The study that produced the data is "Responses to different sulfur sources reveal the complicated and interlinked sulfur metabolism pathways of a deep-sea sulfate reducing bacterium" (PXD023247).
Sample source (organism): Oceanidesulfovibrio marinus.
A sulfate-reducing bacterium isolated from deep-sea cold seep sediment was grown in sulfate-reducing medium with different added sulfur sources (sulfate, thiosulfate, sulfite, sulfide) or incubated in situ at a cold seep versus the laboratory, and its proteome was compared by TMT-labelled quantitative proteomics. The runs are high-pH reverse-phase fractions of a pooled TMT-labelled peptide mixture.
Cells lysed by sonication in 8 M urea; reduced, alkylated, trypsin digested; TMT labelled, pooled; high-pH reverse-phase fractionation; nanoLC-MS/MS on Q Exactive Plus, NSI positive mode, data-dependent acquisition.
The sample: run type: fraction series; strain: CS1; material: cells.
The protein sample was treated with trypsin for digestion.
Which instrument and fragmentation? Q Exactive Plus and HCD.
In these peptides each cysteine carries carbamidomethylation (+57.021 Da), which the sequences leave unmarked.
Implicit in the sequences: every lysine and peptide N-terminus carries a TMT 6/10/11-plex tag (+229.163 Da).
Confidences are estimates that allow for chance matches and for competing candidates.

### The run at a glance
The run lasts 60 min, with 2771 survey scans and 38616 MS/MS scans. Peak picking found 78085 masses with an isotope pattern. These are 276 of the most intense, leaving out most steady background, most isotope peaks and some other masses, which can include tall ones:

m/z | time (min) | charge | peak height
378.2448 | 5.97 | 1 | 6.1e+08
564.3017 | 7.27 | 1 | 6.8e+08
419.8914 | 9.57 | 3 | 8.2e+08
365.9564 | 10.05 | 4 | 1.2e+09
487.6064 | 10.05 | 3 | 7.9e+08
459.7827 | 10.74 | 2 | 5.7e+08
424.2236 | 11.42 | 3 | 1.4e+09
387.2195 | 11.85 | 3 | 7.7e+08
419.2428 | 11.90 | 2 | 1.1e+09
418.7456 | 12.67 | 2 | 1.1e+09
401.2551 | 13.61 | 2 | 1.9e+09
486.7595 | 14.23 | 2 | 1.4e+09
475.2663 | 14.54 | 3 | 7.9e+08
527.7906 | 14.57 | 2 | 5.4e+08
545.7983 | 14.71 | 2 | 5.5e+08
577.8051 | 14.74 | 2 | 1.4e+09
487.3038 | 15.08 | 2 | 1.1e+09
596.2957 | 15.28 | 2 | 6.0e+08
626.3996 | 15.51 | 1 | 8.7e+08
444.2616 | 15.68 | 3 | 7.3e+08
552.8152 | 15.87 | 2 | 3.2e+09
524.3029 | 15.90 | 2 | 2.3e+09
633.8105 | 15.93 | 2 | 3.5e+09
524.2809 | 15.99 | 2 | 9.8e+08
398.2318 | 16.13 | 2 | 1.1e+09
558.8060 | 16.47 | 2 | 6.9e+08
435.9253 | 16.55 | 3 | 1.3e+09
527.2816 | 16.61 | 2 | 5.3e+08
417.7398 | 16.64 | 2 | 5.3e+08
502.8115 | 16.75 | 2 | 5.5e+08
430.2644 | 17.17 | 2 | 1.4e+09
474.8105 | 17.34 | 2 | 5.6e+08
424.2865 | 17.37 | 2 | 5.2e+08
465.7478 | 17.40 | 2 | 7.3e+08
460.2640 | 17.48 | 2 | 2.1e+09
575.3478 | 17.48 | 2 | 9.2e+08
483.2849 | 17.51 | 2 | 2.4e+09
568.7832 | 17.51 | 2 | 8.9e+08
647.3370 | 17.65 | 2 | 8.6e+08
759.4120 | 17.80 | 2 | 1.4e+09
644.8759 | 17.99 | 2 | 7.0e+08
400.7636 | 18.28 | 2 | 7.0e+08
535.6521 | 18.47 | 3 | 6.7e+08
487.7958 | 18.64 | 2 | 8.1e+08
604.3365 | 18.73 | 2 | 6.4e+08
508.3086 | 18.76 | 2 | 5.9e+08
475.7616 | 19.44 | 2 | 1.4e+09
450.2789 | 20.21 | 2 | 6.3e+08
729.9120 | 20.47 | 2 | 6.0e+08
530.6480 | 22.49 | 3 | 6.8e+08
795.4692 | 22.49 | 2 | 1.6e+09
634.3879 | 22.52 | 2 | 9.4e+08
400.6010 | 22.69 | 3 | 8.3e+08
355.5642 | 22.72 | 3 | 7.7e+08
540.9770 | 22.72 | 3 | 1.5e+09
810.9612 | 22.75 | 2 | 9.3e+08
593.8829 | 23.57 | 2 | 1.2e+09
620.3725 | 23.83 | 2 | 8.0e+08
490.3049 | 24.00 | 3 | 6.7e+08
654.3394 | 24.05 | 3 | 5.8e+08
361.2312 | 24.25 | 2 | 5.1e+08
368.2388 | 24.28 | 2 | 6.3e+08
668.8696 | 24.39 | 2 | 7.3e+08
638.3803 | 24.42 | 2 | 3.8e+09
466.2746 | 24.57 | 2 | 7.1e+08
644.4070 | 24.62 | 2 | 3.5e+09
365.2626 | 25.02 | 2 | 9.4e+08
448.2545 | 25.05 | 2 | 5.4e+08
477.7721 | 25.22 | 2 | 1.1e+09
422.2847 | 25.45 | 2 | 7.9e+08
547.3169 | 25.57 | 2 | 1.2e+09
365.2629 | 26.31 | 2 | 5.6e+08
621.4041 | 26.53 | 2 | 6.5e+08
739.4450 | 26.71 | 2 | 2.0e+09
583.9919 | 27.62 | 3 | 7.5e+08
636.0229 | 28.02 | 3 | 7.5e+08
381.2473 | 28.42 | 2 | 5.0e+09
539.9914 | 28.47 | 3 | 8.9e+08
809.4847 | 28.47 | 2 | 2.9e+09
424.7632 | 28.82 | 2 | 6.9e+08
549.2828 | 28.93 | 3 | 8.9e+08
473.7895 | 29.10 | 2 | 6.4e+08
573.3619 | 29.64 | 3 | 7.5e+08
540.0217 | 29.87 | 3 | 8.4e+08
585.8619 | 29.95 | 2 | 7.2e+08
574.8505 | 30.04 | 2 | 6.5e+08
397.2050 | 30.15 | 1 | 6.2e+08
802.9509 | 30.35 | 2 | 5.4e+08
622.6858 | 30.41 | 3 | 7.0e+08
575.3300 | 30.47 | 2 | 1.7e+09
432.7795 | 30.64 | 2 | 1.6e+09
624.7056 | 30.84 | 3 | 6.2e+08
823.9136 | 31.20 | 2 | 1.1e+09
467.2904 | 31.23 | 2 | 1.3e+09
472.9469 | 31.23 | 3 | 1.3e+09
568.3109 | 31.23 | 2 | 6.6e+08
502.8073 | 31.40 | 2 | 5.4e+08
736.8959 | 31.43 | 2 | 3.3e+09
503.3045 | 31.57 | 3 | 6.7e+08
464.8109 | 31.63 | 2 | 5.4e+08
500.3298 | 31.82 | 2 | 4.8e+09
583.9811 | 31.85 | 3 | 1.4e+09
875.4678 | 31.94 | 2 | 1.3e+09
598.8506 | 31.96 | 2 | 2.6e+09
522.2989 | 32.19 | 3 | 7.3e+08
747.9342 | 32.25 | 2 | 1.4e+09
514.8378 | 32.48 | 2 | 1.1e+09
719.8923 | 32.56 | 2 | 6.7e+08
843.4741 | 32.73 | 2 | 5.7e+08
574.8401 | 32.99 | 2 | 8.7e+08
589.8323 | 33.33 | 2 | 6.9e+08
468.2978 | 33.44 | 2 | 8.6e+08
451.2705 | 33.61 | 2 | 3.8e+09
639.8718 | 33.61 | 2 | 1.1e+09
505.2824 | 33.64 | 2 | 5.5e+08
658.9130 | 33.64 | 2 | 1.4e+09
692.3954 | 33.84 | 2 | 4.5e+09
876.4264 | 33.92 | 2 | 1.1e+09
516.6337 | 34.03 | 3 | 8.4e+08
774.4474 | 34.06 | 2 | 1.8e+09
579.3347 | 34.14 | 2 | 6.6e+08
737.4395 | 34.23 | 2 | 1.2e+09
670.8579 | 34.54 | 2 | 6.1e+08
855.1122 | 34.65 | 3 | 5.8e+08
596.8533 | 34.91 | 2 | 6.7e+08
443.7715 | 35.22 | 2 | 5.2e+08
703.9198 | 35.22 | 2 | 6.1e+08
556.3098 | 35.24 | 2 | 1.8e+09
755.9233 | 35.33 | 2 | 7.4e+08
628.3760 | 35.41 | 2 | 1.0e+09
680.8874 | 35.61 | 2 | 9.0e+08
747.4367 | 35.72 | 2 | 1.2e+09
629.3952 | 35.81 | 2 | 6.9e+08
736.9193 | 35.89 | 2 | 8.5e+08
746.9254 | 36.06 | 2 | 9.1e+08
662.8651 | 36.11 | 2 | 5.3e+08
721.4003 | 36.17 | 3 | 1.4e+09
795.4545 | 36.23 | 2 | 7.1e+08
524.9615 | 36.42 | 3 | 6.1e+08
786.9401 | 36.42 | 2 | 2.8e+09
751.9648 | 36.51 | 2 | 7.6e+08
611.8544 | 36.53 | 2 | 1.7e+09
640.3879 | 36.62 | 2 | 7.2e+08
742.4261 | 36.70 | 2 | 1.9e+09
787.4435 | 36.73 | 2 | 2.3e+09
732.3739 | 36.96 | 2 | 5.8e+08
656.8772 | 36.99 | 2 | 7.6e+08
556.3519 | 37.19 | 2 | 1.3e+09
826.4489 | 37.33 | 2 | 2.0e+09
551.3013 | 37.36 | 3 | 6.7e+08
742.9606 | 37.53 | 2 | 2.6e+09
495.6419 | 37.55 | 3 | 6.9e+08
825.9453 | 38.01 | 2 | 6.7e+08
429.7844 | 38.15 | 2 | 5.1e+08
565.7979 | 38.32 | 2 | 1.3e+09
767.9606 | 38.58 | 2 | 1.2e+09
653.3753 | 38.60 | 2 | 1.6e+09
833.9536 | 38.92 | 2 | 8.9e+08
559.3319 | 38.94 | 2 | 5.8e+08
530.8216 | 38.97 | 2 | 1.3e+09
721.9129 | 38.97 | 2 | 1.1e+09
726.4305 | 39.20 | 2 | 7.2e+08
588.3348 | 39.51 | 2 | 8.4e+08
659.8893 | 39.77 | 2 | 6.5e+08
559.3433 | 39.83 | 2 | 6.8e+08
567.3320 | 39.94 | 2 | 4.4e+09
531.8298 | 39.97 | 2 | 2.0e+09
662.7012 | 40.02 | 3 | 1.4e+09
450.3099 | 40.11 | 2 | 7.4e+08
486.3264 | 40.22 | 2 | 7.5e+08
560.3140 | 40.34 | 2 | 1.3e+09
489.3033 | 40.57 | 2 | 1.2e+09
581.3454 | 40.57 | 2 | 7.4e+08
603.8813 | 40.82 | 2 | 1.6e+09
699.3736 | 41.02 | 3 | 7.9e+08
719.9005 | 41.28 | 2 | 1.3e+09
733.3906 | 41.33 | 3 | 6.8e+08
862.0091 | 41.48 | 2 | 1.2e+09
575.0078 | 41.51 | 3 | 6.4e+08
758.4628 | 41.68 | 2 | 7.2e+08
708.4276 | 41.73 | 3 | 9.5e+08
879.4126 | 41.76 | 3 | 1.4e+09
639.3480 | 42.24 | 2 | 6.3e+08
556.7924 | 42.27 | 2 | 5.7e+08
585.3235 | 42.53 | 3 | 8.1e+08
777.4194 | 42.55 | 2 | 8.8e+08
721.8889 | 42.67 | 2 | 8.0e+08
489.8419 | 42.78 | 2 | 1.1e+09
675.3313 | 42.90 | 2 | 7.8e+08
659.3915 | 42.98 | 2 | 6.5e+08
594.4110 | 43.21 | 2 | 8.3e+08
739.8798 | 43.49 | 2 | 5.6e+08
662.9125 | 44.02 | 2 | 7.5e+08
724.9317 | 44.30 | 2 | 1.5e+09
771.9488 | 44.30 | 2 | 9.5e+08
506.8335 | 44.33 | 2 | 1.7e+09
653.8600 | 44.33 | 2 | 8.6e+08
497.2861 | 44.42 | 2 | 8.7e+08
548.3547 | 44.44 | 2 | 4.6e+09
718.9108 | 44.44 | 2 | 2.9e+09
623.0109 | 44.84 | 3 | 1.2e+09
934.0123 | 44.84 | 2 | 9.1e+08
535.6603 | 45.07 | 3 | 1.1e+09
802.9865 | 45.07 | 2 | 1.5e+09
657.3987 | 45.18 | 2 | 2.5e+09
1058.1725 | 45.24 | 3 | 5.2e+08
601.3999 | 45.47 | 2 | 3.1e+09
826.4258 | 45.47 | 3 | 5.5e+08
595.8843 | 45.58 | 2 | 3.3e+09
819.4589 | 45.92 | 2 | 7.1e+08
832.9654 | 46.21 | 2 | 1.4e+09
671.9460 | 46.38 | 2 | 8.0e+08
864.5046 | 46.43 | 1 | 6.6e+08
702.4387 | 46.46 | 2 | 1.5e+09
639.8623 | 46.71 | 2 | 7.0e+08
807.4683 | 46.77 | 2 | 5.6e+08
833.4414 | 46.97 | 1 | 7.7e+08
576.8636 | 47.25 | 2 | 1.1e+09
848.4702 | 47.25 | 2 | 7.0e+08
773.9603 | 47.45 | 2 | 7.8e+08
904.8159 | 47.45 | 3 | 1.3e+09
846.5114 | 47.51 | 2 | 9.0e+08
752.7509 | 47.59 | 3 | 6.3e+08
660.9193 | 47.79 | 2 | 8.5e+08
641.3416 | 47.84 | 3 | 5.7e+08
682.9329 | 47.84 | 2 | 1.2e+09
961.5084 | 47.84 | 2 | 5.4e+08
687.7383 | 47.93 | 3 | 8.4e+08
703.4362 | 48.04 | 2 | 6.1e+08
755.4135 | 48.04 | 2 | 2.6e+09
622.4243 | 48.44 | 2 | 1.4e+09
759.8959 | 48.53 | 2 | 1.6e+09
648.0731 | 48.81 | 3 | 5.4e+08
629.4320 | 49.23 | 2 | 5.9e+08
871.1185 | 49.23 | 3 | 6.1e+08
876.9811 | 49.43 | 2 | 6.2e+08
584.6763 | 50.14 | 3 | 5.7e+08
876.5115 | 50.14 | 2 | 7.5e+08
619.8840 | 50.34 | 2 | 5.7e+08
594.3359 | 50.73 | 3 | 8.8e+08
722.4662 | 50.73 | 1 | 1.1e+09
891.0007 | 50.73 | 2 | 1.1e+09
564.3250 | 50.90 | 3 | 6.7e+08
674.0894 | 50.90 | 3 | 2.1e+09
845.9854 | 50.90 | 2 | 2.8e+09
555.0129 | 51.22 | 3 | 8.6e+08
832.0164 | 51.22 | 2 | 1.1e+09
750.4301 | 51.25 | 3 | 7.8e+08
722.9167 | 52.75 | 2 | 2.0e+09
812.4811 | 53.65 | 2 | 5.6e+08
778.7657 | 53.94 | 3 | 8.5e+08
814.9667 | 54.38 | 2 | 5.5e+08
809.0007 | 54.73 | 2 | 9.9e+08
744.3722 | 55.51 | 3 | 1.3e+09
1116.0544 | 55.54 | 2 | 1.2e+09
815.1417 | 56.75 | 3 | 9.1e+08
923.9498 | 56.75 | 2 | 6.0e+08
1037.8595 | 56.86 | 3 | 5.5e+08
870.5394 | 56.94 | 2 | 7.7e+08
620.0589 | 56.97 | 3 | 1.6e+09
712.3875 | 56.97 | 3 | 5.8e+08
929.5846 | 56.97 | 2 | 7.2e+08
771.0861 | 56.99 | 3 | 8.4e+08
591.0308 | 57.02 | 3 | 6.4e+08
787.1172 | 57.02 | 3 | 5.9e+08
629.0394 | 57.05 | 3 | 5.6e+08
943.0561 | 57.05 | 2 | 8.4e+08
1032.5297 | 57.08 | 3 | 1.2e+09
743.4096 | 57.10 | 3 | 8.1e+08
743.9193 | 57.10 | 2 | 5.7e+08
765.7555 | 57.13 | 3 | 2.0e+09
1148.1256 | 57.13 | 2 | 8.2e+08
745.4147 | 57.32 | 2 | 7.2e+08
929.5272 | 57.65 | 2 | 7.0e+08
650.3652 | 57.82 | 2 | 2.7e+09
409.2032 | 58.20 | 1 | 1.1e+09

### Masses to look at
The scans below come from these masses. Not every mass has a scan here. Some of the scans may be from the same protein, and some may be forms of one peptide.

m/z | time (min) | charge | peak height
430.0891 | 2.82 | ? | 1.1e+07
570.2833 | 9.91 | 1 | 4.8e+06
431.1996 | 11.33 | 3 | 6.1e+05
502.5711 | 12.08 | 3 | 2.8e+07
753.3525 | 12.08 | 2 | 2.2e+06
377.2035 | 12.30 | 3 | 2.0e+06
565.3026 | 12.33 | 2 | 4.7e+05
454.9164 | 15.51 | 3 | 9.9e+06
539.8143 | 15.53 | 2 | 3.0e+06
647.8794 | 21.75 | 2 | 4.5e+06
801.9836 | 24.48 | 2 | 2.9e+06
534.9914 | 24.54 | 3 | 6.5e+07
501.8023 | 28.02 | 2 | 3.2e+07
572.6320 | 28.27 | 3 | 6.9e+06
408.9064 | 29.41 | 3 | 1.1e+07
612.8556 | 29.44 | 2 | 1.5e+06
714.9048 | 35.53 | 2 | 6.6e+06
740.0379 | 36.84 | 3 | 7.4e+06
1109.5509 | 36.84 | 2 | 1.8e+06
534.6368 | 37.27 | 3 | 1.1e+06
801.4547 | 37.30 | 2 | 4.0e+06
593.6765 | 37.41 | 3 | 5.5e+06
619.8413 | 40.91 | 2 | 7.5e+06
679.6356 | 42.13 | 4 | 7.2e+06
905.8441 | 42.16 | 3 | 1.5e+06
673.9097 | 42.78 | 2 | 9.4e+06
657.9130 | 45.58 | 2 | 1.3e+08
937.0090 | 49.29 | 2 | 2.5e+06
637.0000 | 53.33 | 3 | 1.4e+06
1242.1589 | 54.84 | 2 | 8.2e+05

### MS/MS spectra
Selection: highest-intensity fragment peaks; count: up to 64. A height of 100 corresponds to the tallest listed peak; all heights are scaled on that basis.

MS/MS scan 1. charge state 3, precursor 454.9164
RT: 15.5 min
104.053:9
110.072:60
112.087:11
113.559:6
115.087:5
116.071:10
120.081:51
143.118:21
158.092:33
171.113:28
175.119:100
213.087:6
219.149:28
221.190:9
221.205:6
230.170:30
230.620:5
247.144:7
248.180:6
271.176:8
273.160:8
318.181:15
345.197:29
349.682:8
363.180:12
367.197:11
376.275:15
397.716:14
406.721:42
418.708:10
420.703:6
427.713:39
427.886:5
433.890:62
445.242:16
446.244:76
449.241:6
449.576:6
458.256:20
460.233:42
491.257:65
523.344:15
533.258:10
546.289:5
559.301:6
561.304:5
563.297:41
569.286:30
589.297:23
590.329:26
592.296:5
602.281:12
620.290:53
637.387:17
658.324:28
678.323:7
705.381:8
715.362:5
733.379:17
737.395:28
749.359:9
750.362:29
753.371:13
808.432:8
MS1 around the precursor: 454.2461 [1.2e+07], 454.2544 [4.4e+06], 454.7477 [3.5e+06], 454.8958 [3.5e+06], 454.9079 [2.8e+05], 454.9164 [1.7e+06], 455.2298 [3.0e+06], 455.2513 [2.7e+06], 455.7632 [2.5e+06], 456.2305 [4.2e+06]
First choice: NNMHNFK
ID confidence: medium
From: Heme b synthase (ahbD, A0A6P1ZKC5), if the peptide is right
Peak labels:
104.053	Imm-M
110.072	Imm-H
120.081	Imm-F
230.170	whole tag
376.275	y1
420.703	b5(2+)
449.241	parent-17(3+)
449.576	parent-17(3+) iso1
458.256	b2
523.344	y2
561.304	a3
589.297	b3
637.387	y3

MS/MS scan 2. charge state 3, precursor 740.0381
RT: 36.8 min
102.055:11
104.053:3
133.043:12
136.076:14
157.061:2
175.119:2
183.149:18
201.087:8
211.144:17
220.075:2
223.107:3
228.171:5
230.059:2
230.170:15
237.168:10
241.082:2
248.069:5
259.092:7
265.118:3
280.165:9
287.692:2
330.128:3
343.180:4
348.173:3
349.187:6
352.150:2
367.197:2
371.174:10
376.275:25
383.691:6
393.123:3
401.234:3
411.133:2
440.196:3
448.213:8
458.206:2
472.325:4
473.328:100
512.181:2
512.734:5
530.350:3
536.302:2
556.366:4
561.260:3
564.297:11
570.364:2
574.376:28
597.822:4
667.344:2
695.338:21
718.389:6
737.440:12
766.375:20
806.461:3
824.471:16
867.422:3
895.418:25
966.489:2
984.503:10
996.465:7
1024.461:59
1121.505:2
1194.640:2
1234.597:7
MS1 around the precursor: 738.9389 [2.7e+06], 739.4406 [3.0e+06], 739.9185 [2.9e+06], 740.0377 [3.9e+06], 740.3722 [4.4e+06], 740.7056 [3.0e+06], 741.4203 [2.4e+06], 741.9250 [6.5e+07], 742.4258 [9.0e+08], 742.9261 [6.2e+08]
First choice: GNYMAEEPLCSYTPK
ID confidence: high
From: Heme b synthase (ahbD, A0A6P1ZKC5)
Peak labels:
102.055	Imm-E
104.053	Imm-M
133.043	Imm-C(cam)
136.076	Imm-Y
183.149	internal PL-28
201.087	internal AE
211.144	internal PL
220.075	internal CS-28
230.059	internal CS-18
230.170	whole tag
237.168	y2(2+)
241.082	internal EE-18
248.069	internal CS
259.092	internal EE
265.118	internal YT
287.692	y3(2+)
330.128	internal AEE
352.150	internal SYT
371.174	internal PLC
376.275	y1
393.123	internal CSY-18
401.234	b2
411.133	internal CSY
458.206	internal PLCS
473.328	y2
512.181	internal CSYT
536.302	a3
556.366	y3-18
564.297	b3
574.376	y3
597.822	y8(2+)
667.344	a4
695.338	b4
737.440	y4
766.375	b5
806.461	y5-18
824.471	y5
867.422	a6
895.418	b6
966.489	y6-18
984.503	y6
996.465	a7
1024.461	b7
1121.505	b8
1194.640	y8
1234.597	b9

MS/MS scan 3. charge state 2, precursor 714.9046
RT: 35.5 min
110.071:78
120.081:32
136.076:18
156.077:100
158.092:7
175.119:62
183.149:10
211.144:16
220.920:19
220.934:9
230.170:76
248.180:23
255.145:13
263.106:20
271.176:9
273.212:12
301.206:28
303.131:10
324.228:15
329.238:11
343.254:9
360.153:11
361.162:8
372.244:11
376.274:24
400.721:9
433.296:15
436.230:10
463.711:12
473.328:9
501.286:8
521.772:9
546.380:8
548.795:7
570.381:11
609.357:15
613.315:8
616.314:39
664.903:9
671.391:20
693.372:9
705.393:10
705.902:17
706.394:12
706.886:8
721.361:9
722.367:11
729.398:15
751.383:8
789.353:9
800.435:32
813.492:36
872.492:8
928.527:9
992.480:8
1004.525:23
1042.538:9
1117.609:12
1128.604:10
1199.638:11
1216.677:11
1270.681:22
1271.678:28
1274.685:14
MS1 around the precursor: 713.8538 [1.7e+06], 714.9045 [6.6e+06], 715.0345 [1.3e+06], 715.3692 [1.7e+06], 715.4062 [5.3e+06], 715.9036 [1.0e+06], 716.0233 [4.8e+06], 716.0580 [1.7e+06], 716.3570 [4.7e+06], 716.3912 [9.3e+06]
First choice: AAEDLANQVLR
ID confidence: high
From: tRNA nucleotidyltransferase (E8L03_04535, A0ABX6NCB1)
Peak labels:
158.092	y1-17
175.119	y1
230.170	whole tag
271.176	y2-17
273.212	a1
301.206	b1
372.244	b2
501.286	b3
616.314	b4
705.902	parent-18(2+)
706.394	parent-17(2+)
729.398	b5
800.435	b6
813.492	y7
928.527	y8
1042.538	b8
1128.604	y10

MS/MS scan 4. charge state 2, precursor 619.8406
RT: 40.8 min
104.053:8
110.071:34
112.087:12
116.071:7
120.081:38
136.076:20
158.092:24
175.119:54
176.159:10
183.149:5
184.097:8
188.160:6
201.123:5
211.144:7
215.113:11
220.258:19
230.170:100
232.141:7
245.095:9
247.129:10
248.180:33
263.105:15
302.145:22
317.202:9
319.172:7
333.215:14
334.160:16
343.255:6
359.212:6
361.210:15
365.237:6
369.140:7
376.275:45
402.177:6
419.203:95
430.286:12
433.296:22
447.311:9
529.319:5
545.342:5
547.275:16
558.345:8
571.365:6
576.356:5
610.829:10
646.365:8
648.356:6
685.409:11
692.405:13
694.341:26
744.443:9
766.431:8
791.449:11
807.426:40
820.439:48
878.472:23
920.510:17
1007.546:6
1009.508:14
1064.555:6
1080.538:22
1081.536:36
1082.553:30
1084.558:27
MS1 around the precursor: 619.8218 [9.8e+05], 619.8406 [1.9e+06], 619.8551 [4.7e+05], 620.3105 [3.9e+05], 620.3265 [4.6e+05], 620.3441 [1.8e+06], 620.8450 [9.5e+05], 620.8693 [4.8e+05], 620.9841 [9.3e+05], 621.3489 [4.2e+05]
First choice: MGEFLISGR
ID confidence: high
From: aminomethyltransferase (gcvT, A0A6P1ZJM9)
Peak labels:
104.053	Imm-M
112.087	Imm-R-17
120.081	Imm-F
158.092	y1-17
175.119	y1
215.113	y2-17
230.170	whole tag
232.141	y2
302.145	y3-17
319.172	y3
333.215	a1
361.210	b1
545.342	y5
547.275	b3
610.829	parent-18(2+)
692.405	y6
694.341	b4
807.426	b5
878.472	y8
920.510	b6
1007.546	b7
1064.555	b8

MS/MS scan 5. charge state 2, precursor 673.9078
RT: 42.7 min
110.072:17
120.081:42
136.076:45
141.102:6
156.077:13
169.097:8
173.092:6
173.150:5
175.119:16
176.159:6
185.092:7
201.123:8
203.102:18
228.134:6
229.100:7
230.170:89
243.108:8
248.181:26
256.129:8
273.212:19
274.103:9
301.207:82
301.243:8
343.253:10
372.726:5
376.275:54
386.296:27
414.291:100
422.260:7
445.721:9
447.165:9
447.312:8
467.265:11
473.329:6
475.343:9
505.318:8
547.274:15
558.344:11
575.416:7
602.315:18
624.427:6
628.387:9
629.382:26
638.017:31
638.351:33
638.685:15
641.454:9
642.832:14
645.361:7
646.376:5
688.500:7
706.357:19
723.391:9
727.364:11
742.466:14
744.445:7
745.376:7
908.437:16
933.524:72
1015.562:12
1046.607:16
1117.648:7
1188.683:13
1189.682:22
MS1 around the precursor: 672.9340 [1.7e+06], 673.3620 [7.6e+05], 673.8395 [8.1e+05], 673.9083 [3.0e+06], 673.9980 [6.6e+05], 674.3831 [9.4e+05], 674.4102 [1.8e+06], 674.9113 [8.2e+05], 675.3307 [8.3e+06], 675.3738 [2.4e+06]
First choice: ALPLW(+31.99)EK
ID confidence: fairly high
From: aminomethyltransferase (gcvT, A0A6P1ZJM9)
Peak labels:
230.170	whole tag
273.212	a1
301.207	b1
376.275	y1
386.296	a2
414.291	b2
467.265	y5(2+)
505.318	y2
624.427	b4
706.357	y3-17
723.391	y3
933.524	y5
1046.607	y6

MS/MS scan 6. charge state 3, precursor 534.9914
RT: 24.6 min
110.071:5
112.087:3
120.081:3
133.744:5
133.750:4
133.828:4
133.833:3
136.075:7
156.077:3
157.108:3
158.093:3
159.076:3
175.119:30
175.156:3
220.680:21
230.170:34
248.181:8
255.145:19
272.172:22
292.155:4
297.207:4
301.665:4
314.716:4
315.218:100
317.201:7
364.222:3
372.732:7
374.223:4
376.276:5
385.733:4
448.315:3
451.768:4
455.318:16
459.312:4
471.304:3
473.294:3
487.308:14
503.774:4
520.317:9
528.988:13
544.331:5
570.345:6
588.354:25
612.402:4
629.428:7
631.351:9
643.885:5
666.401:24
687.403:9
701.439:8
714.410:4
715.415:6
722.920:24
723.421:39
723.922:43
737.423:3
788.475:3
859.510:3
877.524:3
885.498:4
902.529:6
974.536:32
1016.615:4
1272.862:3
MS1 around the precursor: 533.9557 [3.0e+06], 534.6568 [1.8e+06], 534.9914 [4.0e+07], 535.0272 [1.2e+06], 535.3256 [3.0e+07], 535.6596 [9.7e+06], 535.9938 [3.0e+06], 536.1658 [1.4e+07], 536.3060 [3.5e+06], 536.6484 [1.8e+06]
First choice: SGLTISADKPR
ID confidence: high
From: Uncharacterized protein (E8L03_00325, A0ABX6NA38)
Peak labels:
112.087	Imm-R-17
157.108	y1-18
158.093	y1-17
159.076	internal SA
175.119	y1
230.170	whole tag
255.145	y2-17
272.172	y2
315.218	y3(2+)
317.201	b1
364.222	y4-17(2+)
372.732	y4(2+)
374.223	b2
451.768	y6(2+)
455.318	internal KP
459.312	a3
473.294	internal DK
487.308	b3
528.988	parent-18(3+)
544.331	internal ADK
570.345	b4-18
588.354	b4
612.402	y3-17
629.428	y3
643.885	y10(2+)
666.401	b9(2+)
701.439	b5
788.475	b6
859.510	b7
885.498	y6-17
902.529	y6
974.536	b8

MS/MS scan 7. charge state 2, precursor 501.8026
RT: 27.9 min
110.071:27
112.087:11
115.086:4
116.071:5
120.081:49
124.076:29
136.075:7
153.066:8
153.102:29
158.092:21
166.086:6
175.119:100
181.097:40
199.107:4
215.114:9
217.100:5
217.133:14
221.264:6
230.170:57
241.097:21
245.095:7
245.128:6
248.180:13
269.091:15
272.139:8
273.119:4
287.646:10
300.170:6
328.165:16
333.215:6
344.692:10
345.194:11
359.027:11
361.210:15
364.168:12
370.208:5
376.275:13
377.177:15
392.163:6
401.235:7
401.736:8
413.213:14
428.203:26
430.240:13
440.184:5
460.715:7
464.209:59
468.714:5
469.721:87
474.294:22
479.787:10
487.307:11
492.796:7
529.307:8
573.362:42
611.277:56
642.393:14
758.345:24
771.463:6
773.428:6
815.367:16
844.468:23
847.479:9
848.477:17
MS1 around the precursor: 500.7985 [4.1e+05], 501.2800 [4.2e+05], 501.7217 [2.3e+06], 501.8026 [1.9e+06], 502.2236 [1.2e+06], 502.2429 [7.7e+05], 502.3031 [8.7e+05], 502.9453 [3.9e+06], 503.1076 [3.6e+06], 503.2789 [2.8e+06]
First choice: MLVPTGR
ID confidence: high
From: Heme b synthase (ahbD, A0A6P1ZKC5)
Peak labels:
112.087	Imm-R-17
158.092	y1-17
175.119	y1
215.114	y2-17
230.170	whole tag
333.215	a1
361.210	b1
413.213	y4-17
430.240	y4
474.294	b2
492.796	parent-18(2+)
529.307	y5
573.362	b3
642.393	y6
771.463	b5

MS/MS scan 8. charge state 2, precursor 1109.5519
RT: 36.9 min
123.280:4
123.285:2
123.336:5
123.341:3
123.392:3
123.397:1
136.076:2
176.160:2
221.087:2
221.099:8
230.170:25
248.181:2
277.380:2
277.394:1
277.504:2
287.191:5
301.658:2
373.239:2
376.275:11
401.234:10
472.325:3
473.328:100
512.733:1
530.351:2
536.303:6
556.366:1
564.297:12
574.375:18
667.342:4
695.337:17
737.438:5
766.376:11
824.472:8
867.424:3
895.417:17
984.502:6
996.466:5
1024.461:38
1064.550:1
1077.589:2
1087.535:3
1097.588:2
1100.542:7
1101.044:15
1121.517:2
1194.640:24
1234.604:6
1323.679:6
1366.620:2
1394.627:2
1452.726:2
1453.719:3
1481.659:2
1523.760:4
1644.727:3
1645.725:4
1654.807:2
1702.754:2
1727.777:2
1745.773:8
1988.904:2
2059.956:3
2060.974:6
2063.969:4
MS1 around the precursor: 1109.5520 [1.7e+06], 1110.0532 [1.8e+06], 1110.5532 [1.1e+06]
The same neutral mass as scan 2, in a different charge state and at about the same time. The peaks in common include that scan's b9, y1, y2, y3, y4, y5, y6 and y8.
First choice: GNYMAEEPLCSYTPK
ID confidence: high
From: Heme b synthase (ahbD, A0A6P1ZKC5)
Peak labels:
136.076	Imm-Y
230.170	whole tag
287.191	b1
373.239	a2
376.275	y1
401.234	b2
473.328	y2
536.303	a3
556.366	y3-18
564.297	b3
574.375	y3
667.342	a4
695.337	b4
737.438	y4
766.376	b5
824.472	y5
867.424	a6
895.417	b6
984.502	y6
996.466	a7
1024.461	b7
1097.588	y7
1100.542	parent-18(2+)
1101.044	parent-17(2+)
1121.517	b8
1194.640	y8
1234.604	b9
1323.679	y9
1394.627	b10
1452.726	y10
1453.719	y10 iso1
1481.659	b11
1523.760	y11
1644.727	b12
1645.725	b12 iso1
1654.807	y12
1745.773	b13

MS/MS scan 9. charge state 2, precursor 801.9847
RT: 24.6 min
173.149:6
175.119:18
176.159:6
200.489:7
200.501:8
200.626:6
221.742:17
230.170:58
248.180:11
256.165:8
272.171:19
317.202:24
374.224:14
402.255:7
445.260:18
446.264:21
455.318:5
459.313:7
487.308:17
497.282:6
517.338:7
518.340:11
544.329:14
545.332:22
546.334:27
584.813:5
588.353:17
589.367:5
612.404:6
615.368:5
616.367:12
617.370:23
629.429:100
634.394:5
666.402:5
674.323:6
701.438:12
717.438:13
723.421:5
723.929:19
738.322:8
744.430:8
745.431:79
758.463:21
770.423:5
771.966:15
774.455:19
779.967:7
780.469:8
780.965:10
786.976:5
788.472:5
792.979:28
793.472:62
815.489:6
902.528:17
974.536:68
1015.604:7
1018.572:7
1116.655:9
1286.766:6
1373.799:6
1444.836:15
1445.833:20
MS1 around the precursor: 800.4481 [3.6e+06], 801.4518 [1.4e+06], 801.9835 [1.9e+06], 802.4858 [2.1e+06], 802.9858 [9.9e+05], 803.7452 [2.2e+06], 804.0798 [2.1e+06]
The same neutral mass as scan 6, at another charge and at about the same time. Shared peaks include that scan's b5, b6, b8, b9(2+), y1, y2, y3 and y6.
First choice: SGLTISADKPR
ID confidence: high
From: Uncharacterized protein (E8L03_00325, A0ABX6NA38)
Peak labels:
175.119	y1
230.170	whole tag
272.171	y2
317.202	b1
374.224	b2
455.318	internal KP
459.313	a3
487.308	b3
544.329	internal ADK
588.353	b4
612.404	y3-17
615.368	y9(2+)
629.429	y3
666.402	b9(2+)
701.438	b5
788.472	b6
792.979	parent-18(2+)
793.472	parent-17(2+)
815.489	y5
902.528	y6
974.536	b8
1015.604	y7
1116.655	y8
1286.766	y10

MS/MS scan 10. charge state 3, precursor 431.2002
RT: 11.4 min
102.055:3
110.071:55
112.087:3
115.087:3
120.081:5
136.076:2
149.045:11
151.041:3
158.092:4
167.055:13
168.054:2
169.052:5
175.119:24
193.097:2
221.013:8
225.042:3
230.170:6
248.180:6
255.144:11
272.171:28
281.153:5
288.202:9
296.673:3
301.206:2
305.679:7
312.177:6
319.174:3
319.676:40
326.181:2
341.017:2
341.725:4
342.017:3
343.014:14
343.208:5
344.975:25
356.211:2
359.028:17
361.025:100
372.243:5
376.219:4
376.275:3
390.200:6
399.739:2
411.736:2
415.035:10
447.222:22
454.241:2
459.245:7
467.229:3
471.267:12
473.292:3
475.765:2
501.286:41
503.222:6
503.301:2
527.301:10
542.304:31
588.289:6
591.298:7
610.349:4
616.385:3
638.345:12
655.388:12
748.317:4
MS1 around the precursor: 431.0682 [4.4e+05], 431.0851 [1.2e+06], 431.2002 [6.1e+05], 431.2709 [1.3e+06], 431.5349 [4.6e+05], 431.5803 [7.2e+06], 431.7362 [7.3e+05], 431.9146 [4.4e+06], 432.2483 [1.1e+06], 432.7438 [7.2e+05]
First choice: CGPCEFHR
ID confidence: high
From: Heme b synthase (ahbD, A0A6P1ZKC5)
Peak labels:
102.055	Imm-E
110.071	Imm-H
112.087	Imm-R-17
120.081	Imm-F
158.092	y1-17
175.119	y1
230.170	whole tag
312.177	y2
390.200	b1
447.222	b2
459.245	y3
588.289	y4
748.317	y5
Probable second peptide in the scan: AAEHLAQAPR (3+, m/z 431.58): y2 272.171, y3 343.208, b2 372.243, y4 471.267, b3 501.286, y5 542.304, b4 638.345, y6 655.388

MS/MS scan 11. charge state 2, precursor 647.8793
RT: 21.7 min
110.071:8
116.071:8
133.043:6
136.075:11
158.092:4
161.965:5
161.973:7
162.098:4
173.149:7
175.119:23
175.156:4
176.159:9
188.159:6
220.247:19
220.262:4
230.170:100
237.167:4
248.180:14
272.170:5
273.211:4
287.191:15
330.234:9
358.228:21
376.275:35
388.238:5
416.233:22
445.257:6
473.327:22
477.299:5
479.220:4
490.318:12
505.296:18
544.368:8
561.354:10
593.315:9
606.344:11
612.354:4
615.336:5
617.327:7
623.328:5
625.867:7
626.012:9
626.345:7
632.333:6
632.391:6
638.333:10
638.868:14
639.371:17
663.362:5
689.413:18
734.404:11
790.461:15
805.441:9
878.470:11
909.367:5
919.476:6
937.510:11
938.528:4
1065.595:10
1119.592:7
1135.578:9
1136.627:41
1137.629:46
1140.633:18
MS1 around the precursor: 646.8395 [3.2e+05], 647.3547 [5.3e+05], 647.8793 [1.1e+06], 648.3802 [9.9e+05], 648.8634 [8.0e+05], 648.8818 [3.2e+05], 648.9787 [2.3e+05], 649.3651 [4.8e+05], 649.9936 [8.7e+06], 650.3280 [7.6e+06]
First choice: GAFTGAANK
ID confidence: high
From: Hydrogenase (DQK91_14380, A0A6P1ZEV2)
Peak labels:
230.170	whole tag
287.191	b1
330.234	a2
358.228	b2
376.275	y1
477.299	a3
490.318	y2
505.296	b3
561.354	y3
606.344	b4
632.391	y4
638.868	parent-18(2+)
639.371	parent-17(2+)
663.362	b5
689.413	y5
734.404	b6
790.461	y6
805.441	b7
919.476	b8

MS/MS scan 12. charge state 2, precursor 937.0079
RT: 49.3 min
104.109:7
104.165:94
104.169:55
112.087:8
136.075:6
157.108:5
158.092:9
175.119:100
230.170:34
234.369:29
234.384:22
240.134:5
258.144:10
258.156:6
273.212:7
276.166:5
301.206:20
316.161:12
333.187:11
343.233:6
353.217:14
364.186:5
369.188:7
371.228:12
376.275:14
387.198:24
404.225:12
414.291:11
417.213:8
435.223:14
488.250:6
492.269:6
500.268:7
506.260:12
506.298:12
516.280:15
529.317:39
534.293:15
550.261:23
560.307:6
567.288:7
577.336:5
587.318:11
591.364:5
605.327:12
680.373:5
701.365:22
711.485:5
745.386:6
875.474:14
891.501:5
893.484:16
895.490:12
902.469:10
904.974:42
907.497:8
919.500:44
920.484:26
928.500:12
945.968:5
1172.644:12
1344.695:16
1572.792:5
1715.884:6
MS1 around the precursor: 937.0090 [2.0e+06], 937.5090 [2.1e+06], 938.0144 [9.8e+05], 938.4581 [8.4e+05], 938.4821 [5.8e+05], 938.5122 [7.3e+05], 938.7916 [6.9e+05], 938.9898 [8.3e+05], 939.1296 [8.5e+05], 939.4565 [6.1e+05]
First choice: ALDGDVQALALCIER
ID confidence: fairly high
From: Uncharacterized protein (E8L03_00325, A0ABX6NA38)
Peak labels:
112.087	Imm-R-17
157.108	y1-18
158.092	y1-17
175.119	y1
230.170	whole tag
273.212	a1
301.206	b1
414.291	b2
529.317	b3
701.365	b5
928.500	b7
1172.644	y10
1344.695	y12
1572.792	y14

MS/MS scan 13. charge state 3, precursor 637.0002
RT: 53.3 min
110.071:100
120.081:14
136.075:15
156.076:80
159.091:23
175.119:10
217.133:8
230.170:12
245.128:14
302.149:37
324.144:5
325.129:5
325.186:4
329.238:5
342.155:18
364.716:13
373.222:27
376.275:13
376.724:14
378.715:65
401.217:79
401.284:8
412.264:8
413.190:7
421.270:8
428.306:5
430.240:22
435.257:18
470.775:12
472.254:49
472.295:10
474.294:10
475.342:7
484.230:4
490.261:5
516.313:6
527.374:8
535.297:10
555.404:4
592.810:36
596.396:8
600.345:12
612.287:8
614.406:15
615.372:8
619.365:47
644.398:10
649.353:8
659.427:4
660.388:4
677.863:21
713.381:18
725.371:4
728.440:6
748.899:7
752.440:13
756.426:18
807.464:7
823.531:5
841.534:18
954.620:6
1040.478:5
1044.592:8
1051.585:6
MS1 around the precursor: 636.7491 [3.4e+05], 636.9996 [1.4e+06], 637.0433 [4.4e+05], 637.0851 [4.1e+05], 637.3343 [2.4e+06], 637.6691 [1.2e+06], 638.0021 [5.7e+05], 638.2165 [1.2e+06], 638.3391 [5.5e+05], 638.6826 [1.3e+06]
First choice: EIFHLAEDLGAAAWH
ID confidence: high
From: Heme b synthase (ahbD, A0A6P1ZKC5)
Peak labels:
110.071	Imm-H
120.081	Imm-F
156.076	y1
159.091	Imm-W
230.170	whole tag
324.144	y2-18
342.155	y2
378.715	b4(2+)
413.190	y3
435.257	b5(2+)
470.775	b6(2+)
472.295	b2
484.230	y4
535.297	b7(2+)
592.810	b8(2+)
612.287	y6
619.365	b3
649.353	b9(2+)
677.863	b10(2+)
713.381	b11(2+)
725.371	y7
748.899	b12(2+)
756.426	b4
1040.478	y10
1051.585	b7-18

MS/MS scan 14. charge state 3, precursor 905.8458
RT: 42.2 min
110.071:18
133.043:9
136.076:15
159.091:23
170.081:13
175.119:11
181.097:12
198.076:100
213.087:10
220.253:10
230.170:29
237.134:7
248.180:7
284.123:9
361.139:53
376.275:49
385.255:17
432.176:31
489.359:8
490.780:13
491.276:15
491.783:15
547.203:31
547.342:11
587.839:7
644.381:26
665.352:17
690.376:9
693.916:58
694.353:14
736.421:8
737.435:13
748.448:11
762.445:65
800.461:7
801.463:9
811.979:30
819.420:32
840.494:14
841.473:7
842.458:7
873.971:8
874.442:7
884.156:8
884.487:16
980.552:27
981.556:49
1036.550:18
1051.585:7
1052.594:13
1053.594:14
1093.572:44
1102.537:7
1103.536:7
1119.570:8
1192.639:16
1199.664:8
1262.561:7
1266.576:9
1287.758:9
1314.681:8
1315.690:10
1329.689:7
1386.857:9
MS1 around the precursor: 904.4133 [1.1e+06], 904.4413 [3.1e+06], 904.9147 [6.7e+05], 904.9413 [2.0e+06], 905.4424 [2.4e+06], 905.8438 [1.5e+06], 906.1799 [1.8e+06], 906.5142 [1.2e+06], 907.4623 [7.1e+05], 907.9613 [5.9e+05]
First choice: DTKEEILVHVGPSDFVDK
ID confidence: fairly high
From: Uncharacterized protein (DQK91_06460, A0A6P1ZJQ5)
Peak labels:
110.071	Imm-H
230.170	whole tag
376.275	y1
587.839	b6(2+)
644.381	b7(2+)
665.352	y10(2+)
693.916	b8(2+)
737.435	y4
762.445	b9(2+)
811.979	b10(2+)
840.494	b11(2+)
1036.550	y7
1093.572	y8
1192.639	y9
1287.758	b7
1329.689	y10

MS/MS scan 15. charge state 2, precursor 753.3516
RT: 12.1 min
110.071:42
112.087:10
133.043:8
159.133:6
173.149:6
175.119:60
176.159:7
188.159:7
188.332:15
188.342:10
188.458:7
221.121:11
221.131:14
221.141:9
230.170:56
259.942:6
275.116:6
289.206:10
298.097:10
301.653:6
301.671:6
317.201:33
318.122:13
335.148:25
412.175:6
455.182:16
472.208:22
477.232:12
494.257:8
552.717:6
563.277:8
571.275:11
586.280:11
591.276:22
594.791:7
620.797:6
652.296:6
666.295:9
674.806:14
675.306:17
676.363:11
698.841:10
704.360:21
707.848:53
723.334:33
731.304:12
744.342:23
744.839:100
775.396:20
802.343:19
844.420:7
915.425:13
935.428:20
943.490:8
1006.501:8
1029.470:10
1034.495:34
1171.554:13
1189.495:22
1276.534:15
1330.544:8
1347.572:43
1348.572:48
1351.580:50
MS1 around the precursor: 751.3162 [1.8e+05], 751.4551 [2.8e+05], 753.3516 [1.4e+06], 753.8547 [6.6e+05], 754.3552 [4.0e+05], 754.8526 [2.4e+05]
First choice: SCNLACVHCR
ID confidence: high
From: Heme b synthase (ahbD, A0A6P1ZKC5)
Peak labels:
110.071	Imm-H
112.087	Imm-R-17
133.043	Imm-C(cam)
175.119	y1
230.170	whole tag
289.206	a1
298.097	internal HC
317.201	b1
318.122	y2-17
335.148	y2
455.182	y3-17
472.208	y3
477.232	b2
563.277	a3
571.275	y4
586.280	b8(2+)
591.276	b3
666.295	b9(2+)
676.363	a4
704.360	b4
731.304	y5
744.342	parent-18(2+)
744.839	parent-17(2+)
775.396	b5
802.343	y6
915.425	y7
935.428	b6
1006.501	a7
1029.470	y8
1034.495	b7
1171.554	b8
1189.495	y9

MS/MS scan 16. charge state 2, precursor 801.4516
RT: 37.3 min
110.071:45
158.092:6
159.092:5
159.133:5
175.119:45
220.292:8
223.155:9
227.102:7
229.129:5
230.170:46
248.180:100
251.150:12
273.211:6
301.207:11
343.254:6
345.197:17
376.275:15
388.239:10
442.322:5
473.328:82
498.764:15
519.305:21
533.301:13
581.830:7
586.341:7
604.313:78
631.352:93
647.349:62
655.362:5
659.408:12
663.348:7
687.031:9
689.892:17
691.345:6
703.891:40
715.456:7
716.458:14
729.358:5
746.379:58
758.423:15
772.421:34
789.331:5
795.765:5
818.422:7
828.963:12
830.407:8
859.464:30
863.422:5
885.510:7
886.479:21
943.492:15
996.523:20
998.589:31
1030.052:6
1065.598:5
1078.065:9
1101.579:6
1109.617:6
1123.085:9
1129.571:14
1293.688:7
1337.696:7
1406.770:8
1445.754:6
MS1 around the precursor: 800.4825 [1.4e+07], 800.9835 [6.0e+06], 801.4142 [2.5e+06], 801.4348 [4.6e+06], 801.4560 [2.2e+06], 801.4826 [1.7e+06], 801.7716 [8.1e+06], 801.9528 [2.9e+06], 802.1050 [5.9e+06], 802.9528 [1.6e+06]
First choice: ASTDPELWPK
ID confidence: high
From: tRNA nucleotidyltransferase (E8L03_04535, A0ABX6NCB1)
Peak labels:
159.092	Imm-W
230.170	whole tag
273.211	a1
301.207	b1
376.275	y1
388.239	b2
473.328	y2
604.313	b4
659.408	y3
830.407	b6
943.492	b7
998.589	y6
1101.579	a8
1129.571	b8

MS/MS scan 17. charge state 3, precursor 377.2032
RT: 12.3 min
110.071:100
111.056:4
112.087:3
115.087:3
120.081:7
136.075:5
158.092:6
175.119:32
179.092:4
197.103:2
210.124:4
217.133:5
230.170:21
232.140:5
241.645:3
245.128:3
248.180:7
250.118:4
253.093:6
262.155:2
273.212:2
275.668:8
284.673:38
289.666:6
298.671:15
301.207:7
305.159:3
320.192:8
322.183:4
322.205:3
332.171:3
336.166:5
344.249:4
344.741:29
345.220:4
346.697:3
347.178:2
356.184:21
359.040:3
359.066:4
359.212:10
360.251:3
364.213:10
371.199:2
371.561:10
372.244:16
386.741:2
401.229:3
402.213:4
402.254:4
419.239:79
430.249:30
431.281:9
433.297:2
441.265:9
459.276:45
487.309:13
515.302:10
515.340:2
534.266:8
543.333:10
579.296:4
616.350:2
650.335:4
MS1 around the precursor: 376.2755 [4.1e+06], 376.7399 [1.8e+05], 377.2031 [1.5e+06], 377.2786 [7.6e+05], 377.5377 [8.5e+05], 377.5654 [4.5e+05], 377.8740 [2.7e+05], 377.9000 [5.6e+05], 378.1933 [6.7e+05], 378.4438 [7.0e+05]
First choice: AASHDPFR
ID confidence: high
From: Heme b synthase (ahbD, A0A6P1ZKC5)
Peak labels:
110.071	Imm-H
112.087	Imm-R-17
120.081	Imm-F
158.092	y1-17
175.119	y1
210.124	y3(2+)
217.133	internal PF-28
230.170	whole tag
245.128	internal PF
253.093	internal HD
273.212	a1
289.666	b4-18(2+)
298.671	b4(2+)
301.207	b1
305.159	y2-17
322.183	y2
336.166	y5(2+)
344.249	a2
347.178	b5-18(2+)
356.184	b5(2+)
371.199	parent-18(3+)
372.244	b2
401.229	y3-18
402.213	y3-17
419.239	y3
431.281	a3
441.265	b3-18
459.276	b3
534.266	y4

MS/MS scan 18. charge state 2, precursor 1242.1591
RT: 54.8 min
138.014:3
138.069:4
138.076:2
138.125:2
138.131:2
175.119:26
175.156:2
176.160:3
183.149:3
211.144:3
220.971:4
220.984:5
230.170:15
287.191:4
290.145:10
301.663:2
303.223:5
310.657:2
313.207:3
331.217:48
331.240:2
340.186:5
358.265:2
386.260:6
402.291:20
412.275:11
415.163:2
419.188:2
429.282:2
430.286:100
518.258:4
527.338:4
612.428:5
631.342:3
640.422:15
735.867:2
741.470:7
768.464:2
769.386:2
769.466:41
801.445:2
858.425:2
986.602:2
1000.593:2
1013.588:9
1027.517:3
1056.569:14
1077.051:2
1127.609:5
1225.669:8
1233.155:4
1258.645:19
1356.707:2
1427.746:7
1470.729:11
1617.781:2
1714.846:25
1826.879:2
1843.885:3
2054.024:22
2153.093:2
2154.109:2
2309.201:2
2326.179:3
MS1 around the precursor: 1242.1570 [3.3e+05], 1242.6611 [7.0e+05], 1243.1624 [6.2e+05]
First choice: TVPIEPFPDMAPGTGIIVEDR
ID confidence: high
From: Uncharacterized protein (DQK91_06460, A0A6P1ZJQ5)
Peak labels:
175.119	y1
183.149	internal PI-28
211.144	internal PI
230.170	whole tag
290.145	y2
303.223	a1
331.217	b1
340.186	internal PIE
402.291	a2
412.275	b2-18
415.163	internal PDMA
419.188	y3
430.286	b2
518.258	y4
527.338	b3
612.428	a4
631.342	y5
640.422	b4
735.867	y14(2+)
741.470	a5
769.466	b5
801.445	y7
1013.588	b7
1027.517	y19(2+)
1056.569	y10
1077.051	y20(2+)
1127.609	y11
1225.669	b9
1233.155	parent-18(2+)
1258.645	y12
1356.707	b10
1427.746	b11
1470.729	y14
1617.781	y15
1714.846	y16
1843.885	y17
2054.024	y19
2153.093	y20
2154.109	y20 iso1
2309.201	b20

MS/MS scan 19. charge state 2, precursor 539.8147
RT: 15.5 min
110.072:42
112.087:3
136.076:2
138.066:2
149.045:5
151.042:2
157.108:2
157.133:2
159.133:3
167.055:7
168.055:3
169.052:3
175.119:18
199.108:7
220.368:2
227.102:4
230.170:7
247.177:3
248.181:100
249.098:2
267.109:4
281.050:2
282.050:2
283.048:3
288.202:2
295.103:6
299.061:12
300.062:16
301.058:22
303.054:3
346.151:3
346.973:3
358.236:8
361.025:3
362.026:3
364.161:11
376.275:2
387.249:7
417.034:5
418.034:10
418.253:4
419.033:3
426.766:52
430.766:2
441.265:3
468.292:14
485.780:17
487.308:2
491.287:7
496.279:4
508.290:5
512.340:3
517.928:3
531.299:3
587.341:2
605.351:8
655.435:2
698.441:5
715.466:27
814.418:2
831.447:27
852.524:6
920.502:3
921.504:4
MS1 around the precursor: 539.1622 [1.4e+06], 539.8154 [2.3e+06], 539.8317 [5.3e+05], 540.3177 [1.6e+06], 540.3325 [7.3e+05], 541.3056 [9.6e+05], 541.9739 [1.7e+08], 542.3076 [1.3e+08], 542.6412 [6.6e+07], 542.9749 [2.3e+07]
First choice: INNGYLR
ID confidence: very low
From: Heme chaperone HemW (DQK91_10135, A0A6P1ZJX0), if the peptide is right
Peak labels:
112.087	Imm-R-17
136.076	Imm-Y
157.108	y1-18
175.119	y1
230.170	whole tag
288.202	y2
508.290	y4
531.299	parent-17(2+)

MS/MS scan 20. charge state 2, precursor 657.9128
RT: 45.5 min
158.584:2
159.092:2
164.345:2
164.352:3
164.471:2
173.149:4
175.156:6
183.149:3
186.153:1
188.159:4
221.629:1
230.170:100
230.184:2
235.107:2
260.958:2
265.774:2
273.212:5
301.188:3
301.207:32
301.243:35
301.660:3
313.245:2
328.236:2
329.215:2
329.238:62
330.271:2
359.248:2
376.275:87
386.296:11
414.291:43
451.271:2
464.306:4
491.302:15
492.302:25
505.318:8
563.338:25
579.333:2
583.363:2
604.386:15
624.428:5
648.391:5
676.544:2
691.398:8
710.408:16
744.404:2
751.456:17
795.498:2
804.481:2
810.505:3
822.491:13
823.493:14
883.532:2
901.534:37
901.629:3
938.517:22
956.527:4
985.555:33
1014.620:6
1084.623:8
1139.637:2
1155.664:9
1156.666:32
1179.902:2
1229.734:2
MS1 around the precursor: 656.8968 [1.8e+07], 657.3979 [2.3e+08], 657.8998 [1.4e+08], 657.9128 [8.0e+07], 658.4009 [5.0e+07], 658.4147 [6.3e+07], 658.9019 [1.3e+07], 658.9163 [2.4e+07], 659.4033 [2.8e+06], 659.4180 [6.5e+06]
Relative to scan 5, the neutral mass is about 31.99 Da lighter. Recurring here: scan 5's b1, b2, b4, y1 and y2. Shifted by that mass, divided by the ion's charge: scan 5's y3 to 691.398, y5 to 901.534, y5(2+) to 451.271, y6 to 1014.620.
First choice: ALPLWEK
ID confidence: high
From: aminomethyltransferase (gcvT, A0A6P1ZJM9)
Peak labels:
159.092	Imm-W
230.170	whole tag
273.212	a1
301.207	b1
359.248	y1-17
376.275	y1
386.296	a2
414.291	b2
451.271	y5(2+)
505.318	y2
624.428	b4
691.398	y3
804.481	y4
810.505	b5
901.534	y5
1014.620	y6
Probable second peptide in the scan: VYAFLDK (2+, m/z 657.40): y2 491.302, b2 492.302, b3 563.338, y3 604.386, b4 710.408, y4 751.456, y5 822.491, b5 823.493, b6 938.517, y6 985.555

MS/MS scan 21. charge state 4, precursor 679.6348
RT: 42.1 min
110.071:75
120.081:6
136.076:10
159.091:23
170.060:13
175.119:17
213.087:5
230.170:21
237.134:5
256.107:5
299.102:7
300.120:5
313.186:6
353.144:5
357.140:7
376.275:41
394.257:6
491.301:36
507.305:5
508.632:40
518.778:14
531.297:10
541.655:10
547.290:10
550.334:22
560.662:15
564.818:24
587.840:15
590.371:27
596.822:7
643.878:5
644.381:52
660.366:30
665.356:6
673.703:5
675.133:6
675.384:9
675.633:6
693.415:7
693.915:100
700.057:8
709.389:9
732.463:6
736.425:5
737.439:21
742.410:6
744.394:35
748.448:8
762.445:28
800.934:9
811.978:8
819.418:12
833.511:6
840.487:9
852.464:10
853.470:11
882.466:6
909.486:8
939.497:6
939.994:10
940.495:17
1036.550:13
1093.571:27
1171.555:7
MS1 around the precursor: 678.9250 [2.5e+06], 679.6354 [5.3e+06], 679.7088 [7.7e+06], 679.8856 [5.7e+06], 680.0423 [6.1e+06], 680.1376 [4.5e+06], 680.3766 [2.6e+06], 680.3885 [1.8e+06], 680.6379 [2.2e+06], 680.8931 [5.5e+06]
Same neutral mass as scan 14, at another charge and at about the same time. Recurring here: that scan's b9(2+), b10(2+), b11(2+), y1, y4, y7, y8 and y10(2+).
First choice: DTKEEILVHVGPSDFVDK
ID confidence: high
From: Uncharacterized protein (DQK91_06460, A0A6P1ZJQ5)
Peak labels:
110.071	Imm-H
120.081	Imm-F
230.170	whole tag
237.134	internal VH
300.120	internal PSD
357.140	internal GPSD
376.275	y1
491.301	y2
508.632	b9(3+)
518.778	y7(2+)
531.297	b5(2+)
541.655	b10(3+)
547.290	y8(2+)
560.662	b11(3+)
587.840	b6(2+)
590.371	y3
596.822	y9(2+)
644.381	b7(2+)
660.366	b14(3+)
665.356	y10(2+)
675.133	parent-18(4+)
675.384	parent-17(4+)
675.633	parent-17(4+) iso1
693.915	b8(2+)
709.389	b15(3+)
737.439	y4
742.410	b16(3+)
762.445	b9(2+)
811.978	b10(2+)
840.487	b11(2+)
852.464	y5
853.470	y5 iso1
939.497	y6
1036.550	y7
1093.571	y8

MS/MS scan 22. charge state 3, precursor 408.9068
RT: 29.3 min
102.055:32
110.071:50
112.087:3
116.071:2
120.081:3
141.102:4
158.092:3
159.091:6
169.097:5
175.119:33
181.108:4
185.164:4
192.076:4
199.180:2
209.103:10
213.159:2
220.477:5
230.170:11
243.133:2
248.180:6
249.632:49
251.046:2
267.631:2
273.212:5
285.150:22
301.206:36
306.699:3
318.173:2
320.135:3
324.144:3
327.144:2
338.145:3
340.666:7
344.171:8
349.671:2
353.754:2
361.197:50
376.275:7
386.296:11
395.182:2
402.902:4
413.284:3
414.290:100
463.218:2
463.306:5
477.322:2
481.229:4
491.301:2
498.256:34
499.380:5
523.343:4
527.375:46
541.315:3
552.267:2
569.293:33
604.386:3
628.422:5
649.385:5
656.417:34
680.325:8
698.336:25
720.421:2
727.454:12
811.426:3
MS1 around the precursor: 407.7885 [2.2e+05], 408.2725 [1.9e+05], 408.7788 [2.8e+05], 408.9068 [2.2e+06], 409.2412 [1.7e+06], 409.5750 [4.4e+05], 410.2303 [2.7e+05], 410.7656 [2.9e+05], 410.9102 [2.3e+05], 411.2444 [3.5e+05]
First choice: ALIEAHWR
ID confidence: high
From: Uncharacterized protein (E8L03_00325, A0ABX6NA38)
Peak labels:
102.055	Imm-E
110.071	Imm-H
112.087	Imm-R-17
158.092	y1-17
159.091	Imm-W
175.119	y1
181.108	internal AH-28
209.103	internal AH
230.170	whole tag
243.133	internal IE
249.632	y3(2+)
273.212	a1
285.150	y4(2+)
301.206	b1
320.135	internal EAH-18
324.144	internal HW
338.145	internal EAH
340.666	y5-18(2+)
344.171	y2-17
349.671	y5(2+)
361.197	y2
386.296	a2
395.182	internal AHW
402.902	parent-18(3+)
414.290	b2
481.229	y3-17
498.256	y3
499.380	a3
527.375	b3
552.267	y4-17
569.293	y4
628.422	a4
656.417	b4
680.325	y5-18
698.336	y5
727.454	b5
811.426	y6

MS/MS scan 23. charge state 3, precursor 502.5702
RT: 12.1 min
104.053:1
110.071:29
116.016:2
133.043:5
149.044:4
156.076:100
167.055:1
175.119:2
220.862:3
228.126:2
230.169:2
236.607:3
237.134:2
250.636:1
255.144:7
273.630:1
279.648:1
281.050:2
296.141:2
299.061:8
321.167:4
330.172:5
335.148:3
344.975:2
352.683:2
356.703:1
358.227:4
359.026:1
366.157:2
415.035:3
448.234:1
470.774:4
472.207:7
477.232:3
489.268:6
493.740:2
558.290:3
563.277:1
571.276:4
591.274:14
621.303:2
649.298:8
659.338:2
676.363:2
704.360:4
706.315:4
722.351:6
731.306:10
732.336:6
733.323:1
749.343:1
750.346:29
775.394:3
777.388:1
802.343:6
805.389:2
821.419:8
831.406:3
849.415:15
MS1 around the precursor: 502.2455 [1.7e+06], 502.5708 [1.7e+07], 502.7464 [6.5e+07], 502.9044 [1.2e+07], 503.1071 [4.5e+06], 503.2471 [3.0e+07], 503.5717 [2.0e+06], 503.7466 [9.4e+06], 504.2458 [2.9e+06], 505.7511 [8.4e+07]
The same neutral mass as scan 15, in a different charge state and at about the same time. Recurring here: that scan's b4, b5, y1, y2, y3, y4, y5 and y6.
First choice: SCNLACVHCR
ID confidence: high
From: Heme b synthase (ahbD, A0A6P1ZKC5)
Peak labels:
110.071	Imm-H
133.043	Imm-C(cam)
175.119	y1
230.169	whole tag
236.607	y3(2+)
335.148	y2
366.157	y5(2+)
472.207	y3
477.232	b2
563.277	a3
571.276	y4
591.274	b3
676.363	a4
704.360	b4
731.306	y5
775.394	b5
802.343	y6

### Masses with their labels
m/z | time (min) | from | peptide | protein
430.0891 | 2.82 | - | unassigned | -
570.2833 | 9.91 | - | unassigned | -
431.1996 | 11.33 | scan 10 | CGPCEFHR | ahbD
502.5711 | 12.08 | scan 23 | SCNLACVHCR | ahbD
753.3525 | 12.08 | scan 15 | SCNLACVHCR | ahbD
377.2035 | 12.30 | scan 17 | AASHDPFR | ahbD
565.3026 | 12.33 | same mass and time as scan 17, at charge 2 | AASHDPFR | ahbD
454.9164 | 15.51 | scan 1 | NNMHNFK (uncertain) | ahbD, if the peptide is right
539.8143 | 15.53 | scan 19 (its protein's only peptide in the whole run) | INNGYLR (only a guess) | Heme chaperone HemW (A0A6P1ZJX0), if the peptide is right (rests on one peptide)
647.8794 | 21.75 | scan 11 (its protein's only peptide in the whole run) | GAFTGAANK | Hydrogenase (A0A6P1ZEV2) (rests on one peptide)
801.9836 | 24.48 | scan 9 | SGLTISADKPR | Uncharacterized protein (A0ABX6NA38)
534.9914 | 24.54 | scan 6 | SGLTISADKPR | Uncharacterized protein (A0ABX6NA38)
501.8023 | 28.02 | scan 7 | MLVPTGR | ahbD
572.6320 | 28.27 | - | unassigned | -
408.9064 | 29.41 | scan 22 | ALIEAHWR | Uncharacterized protein (A0ABX6NA38)
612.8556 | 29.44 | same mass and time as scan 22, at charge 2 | ALIEAHWR | Uncharacterized protein (A0ABX6NA38)
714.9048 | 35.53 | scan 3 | AAEDLANQVLR | tRNA nucleotidyltransferase (A0ABX6NCB1)
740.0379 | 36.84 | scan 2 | GNYMAEEPLCSYTPK | ahbD
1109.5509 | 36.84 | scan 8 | GNYMAEEPLCSYTPK | ahbD
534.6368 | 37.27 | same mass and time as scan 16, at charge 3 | ASTDPELWPK | tRNA nucleotidyltransferase (A0ABX6NCB1)
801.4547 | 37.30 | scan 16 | ASTDPELWPK | tRNA nucleotidyltransferase (A0ABX6NCB1)
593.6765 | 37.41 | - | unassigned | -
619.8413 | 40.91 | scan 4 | MGEFLISGR | gcvT
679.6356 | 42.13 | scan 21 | DTKEEILVHVGPSDFVDK | Uncharacterized protein (A0A6P1ZJQ5)
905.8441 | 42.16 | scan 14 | DTKEEILVHVGPSDFVDK | Uncharacterized protein (A0A6P1ZJQ5)
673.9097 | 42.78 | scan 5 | ALPLW(+31.99)EK | gcvT
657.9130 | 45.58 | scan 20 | ALPLWEK | gcvT
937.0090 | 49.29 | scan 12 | ALDGDVQALALCIER | Uncharacterized protein (A0ABX6NA38)
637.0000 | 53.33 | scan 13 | EIFHLAEDLGAAAWH | ahbD
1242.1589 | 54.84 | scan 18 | TVPIEPFPDMAPGTGIIVEDR | Uncharacterized protein (A0A6P1ZJQ5)

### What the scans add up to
- Scans 2, 7, 8, 10, 13, 15, 17 and 23: 6 peptides of Heme b synthase (ahbD, A0A6P1ZKC5). These scans cover residues 64-73, 166-173, 212-226, 229-235, 360-367 and 381-395 of its 402 residues. Scan 1 may belong here too.
- Scans 3 and 16: 2 peptides of tRNA nucleotidyltransferase (E8L03_04535, A0ABX6NCB1). These scans cover residues 93-103 and 246-255 of its 383 residues.
- Scans 4, 5 and 20: 2 peptides of aminomethyltransferase (gcvT, A0A6P1ZJM9). These scans cover residues 54-62 and 208-214 of its 364 residues.
- Scans 6, 9, 12 and 22: 3 peptides of Uncharacterized protein (E8L03_00325, A0ABX6NA38). These scans cover residues 434-444, 505-519 and 568-575 of its 610 residues.
- Scans 14, 18 and 21: 2 peptides of Uncharacterized protein (DQK91_06460, A0A6P1ZJQ5). These scans cover residues 58-96 of its 166 residues.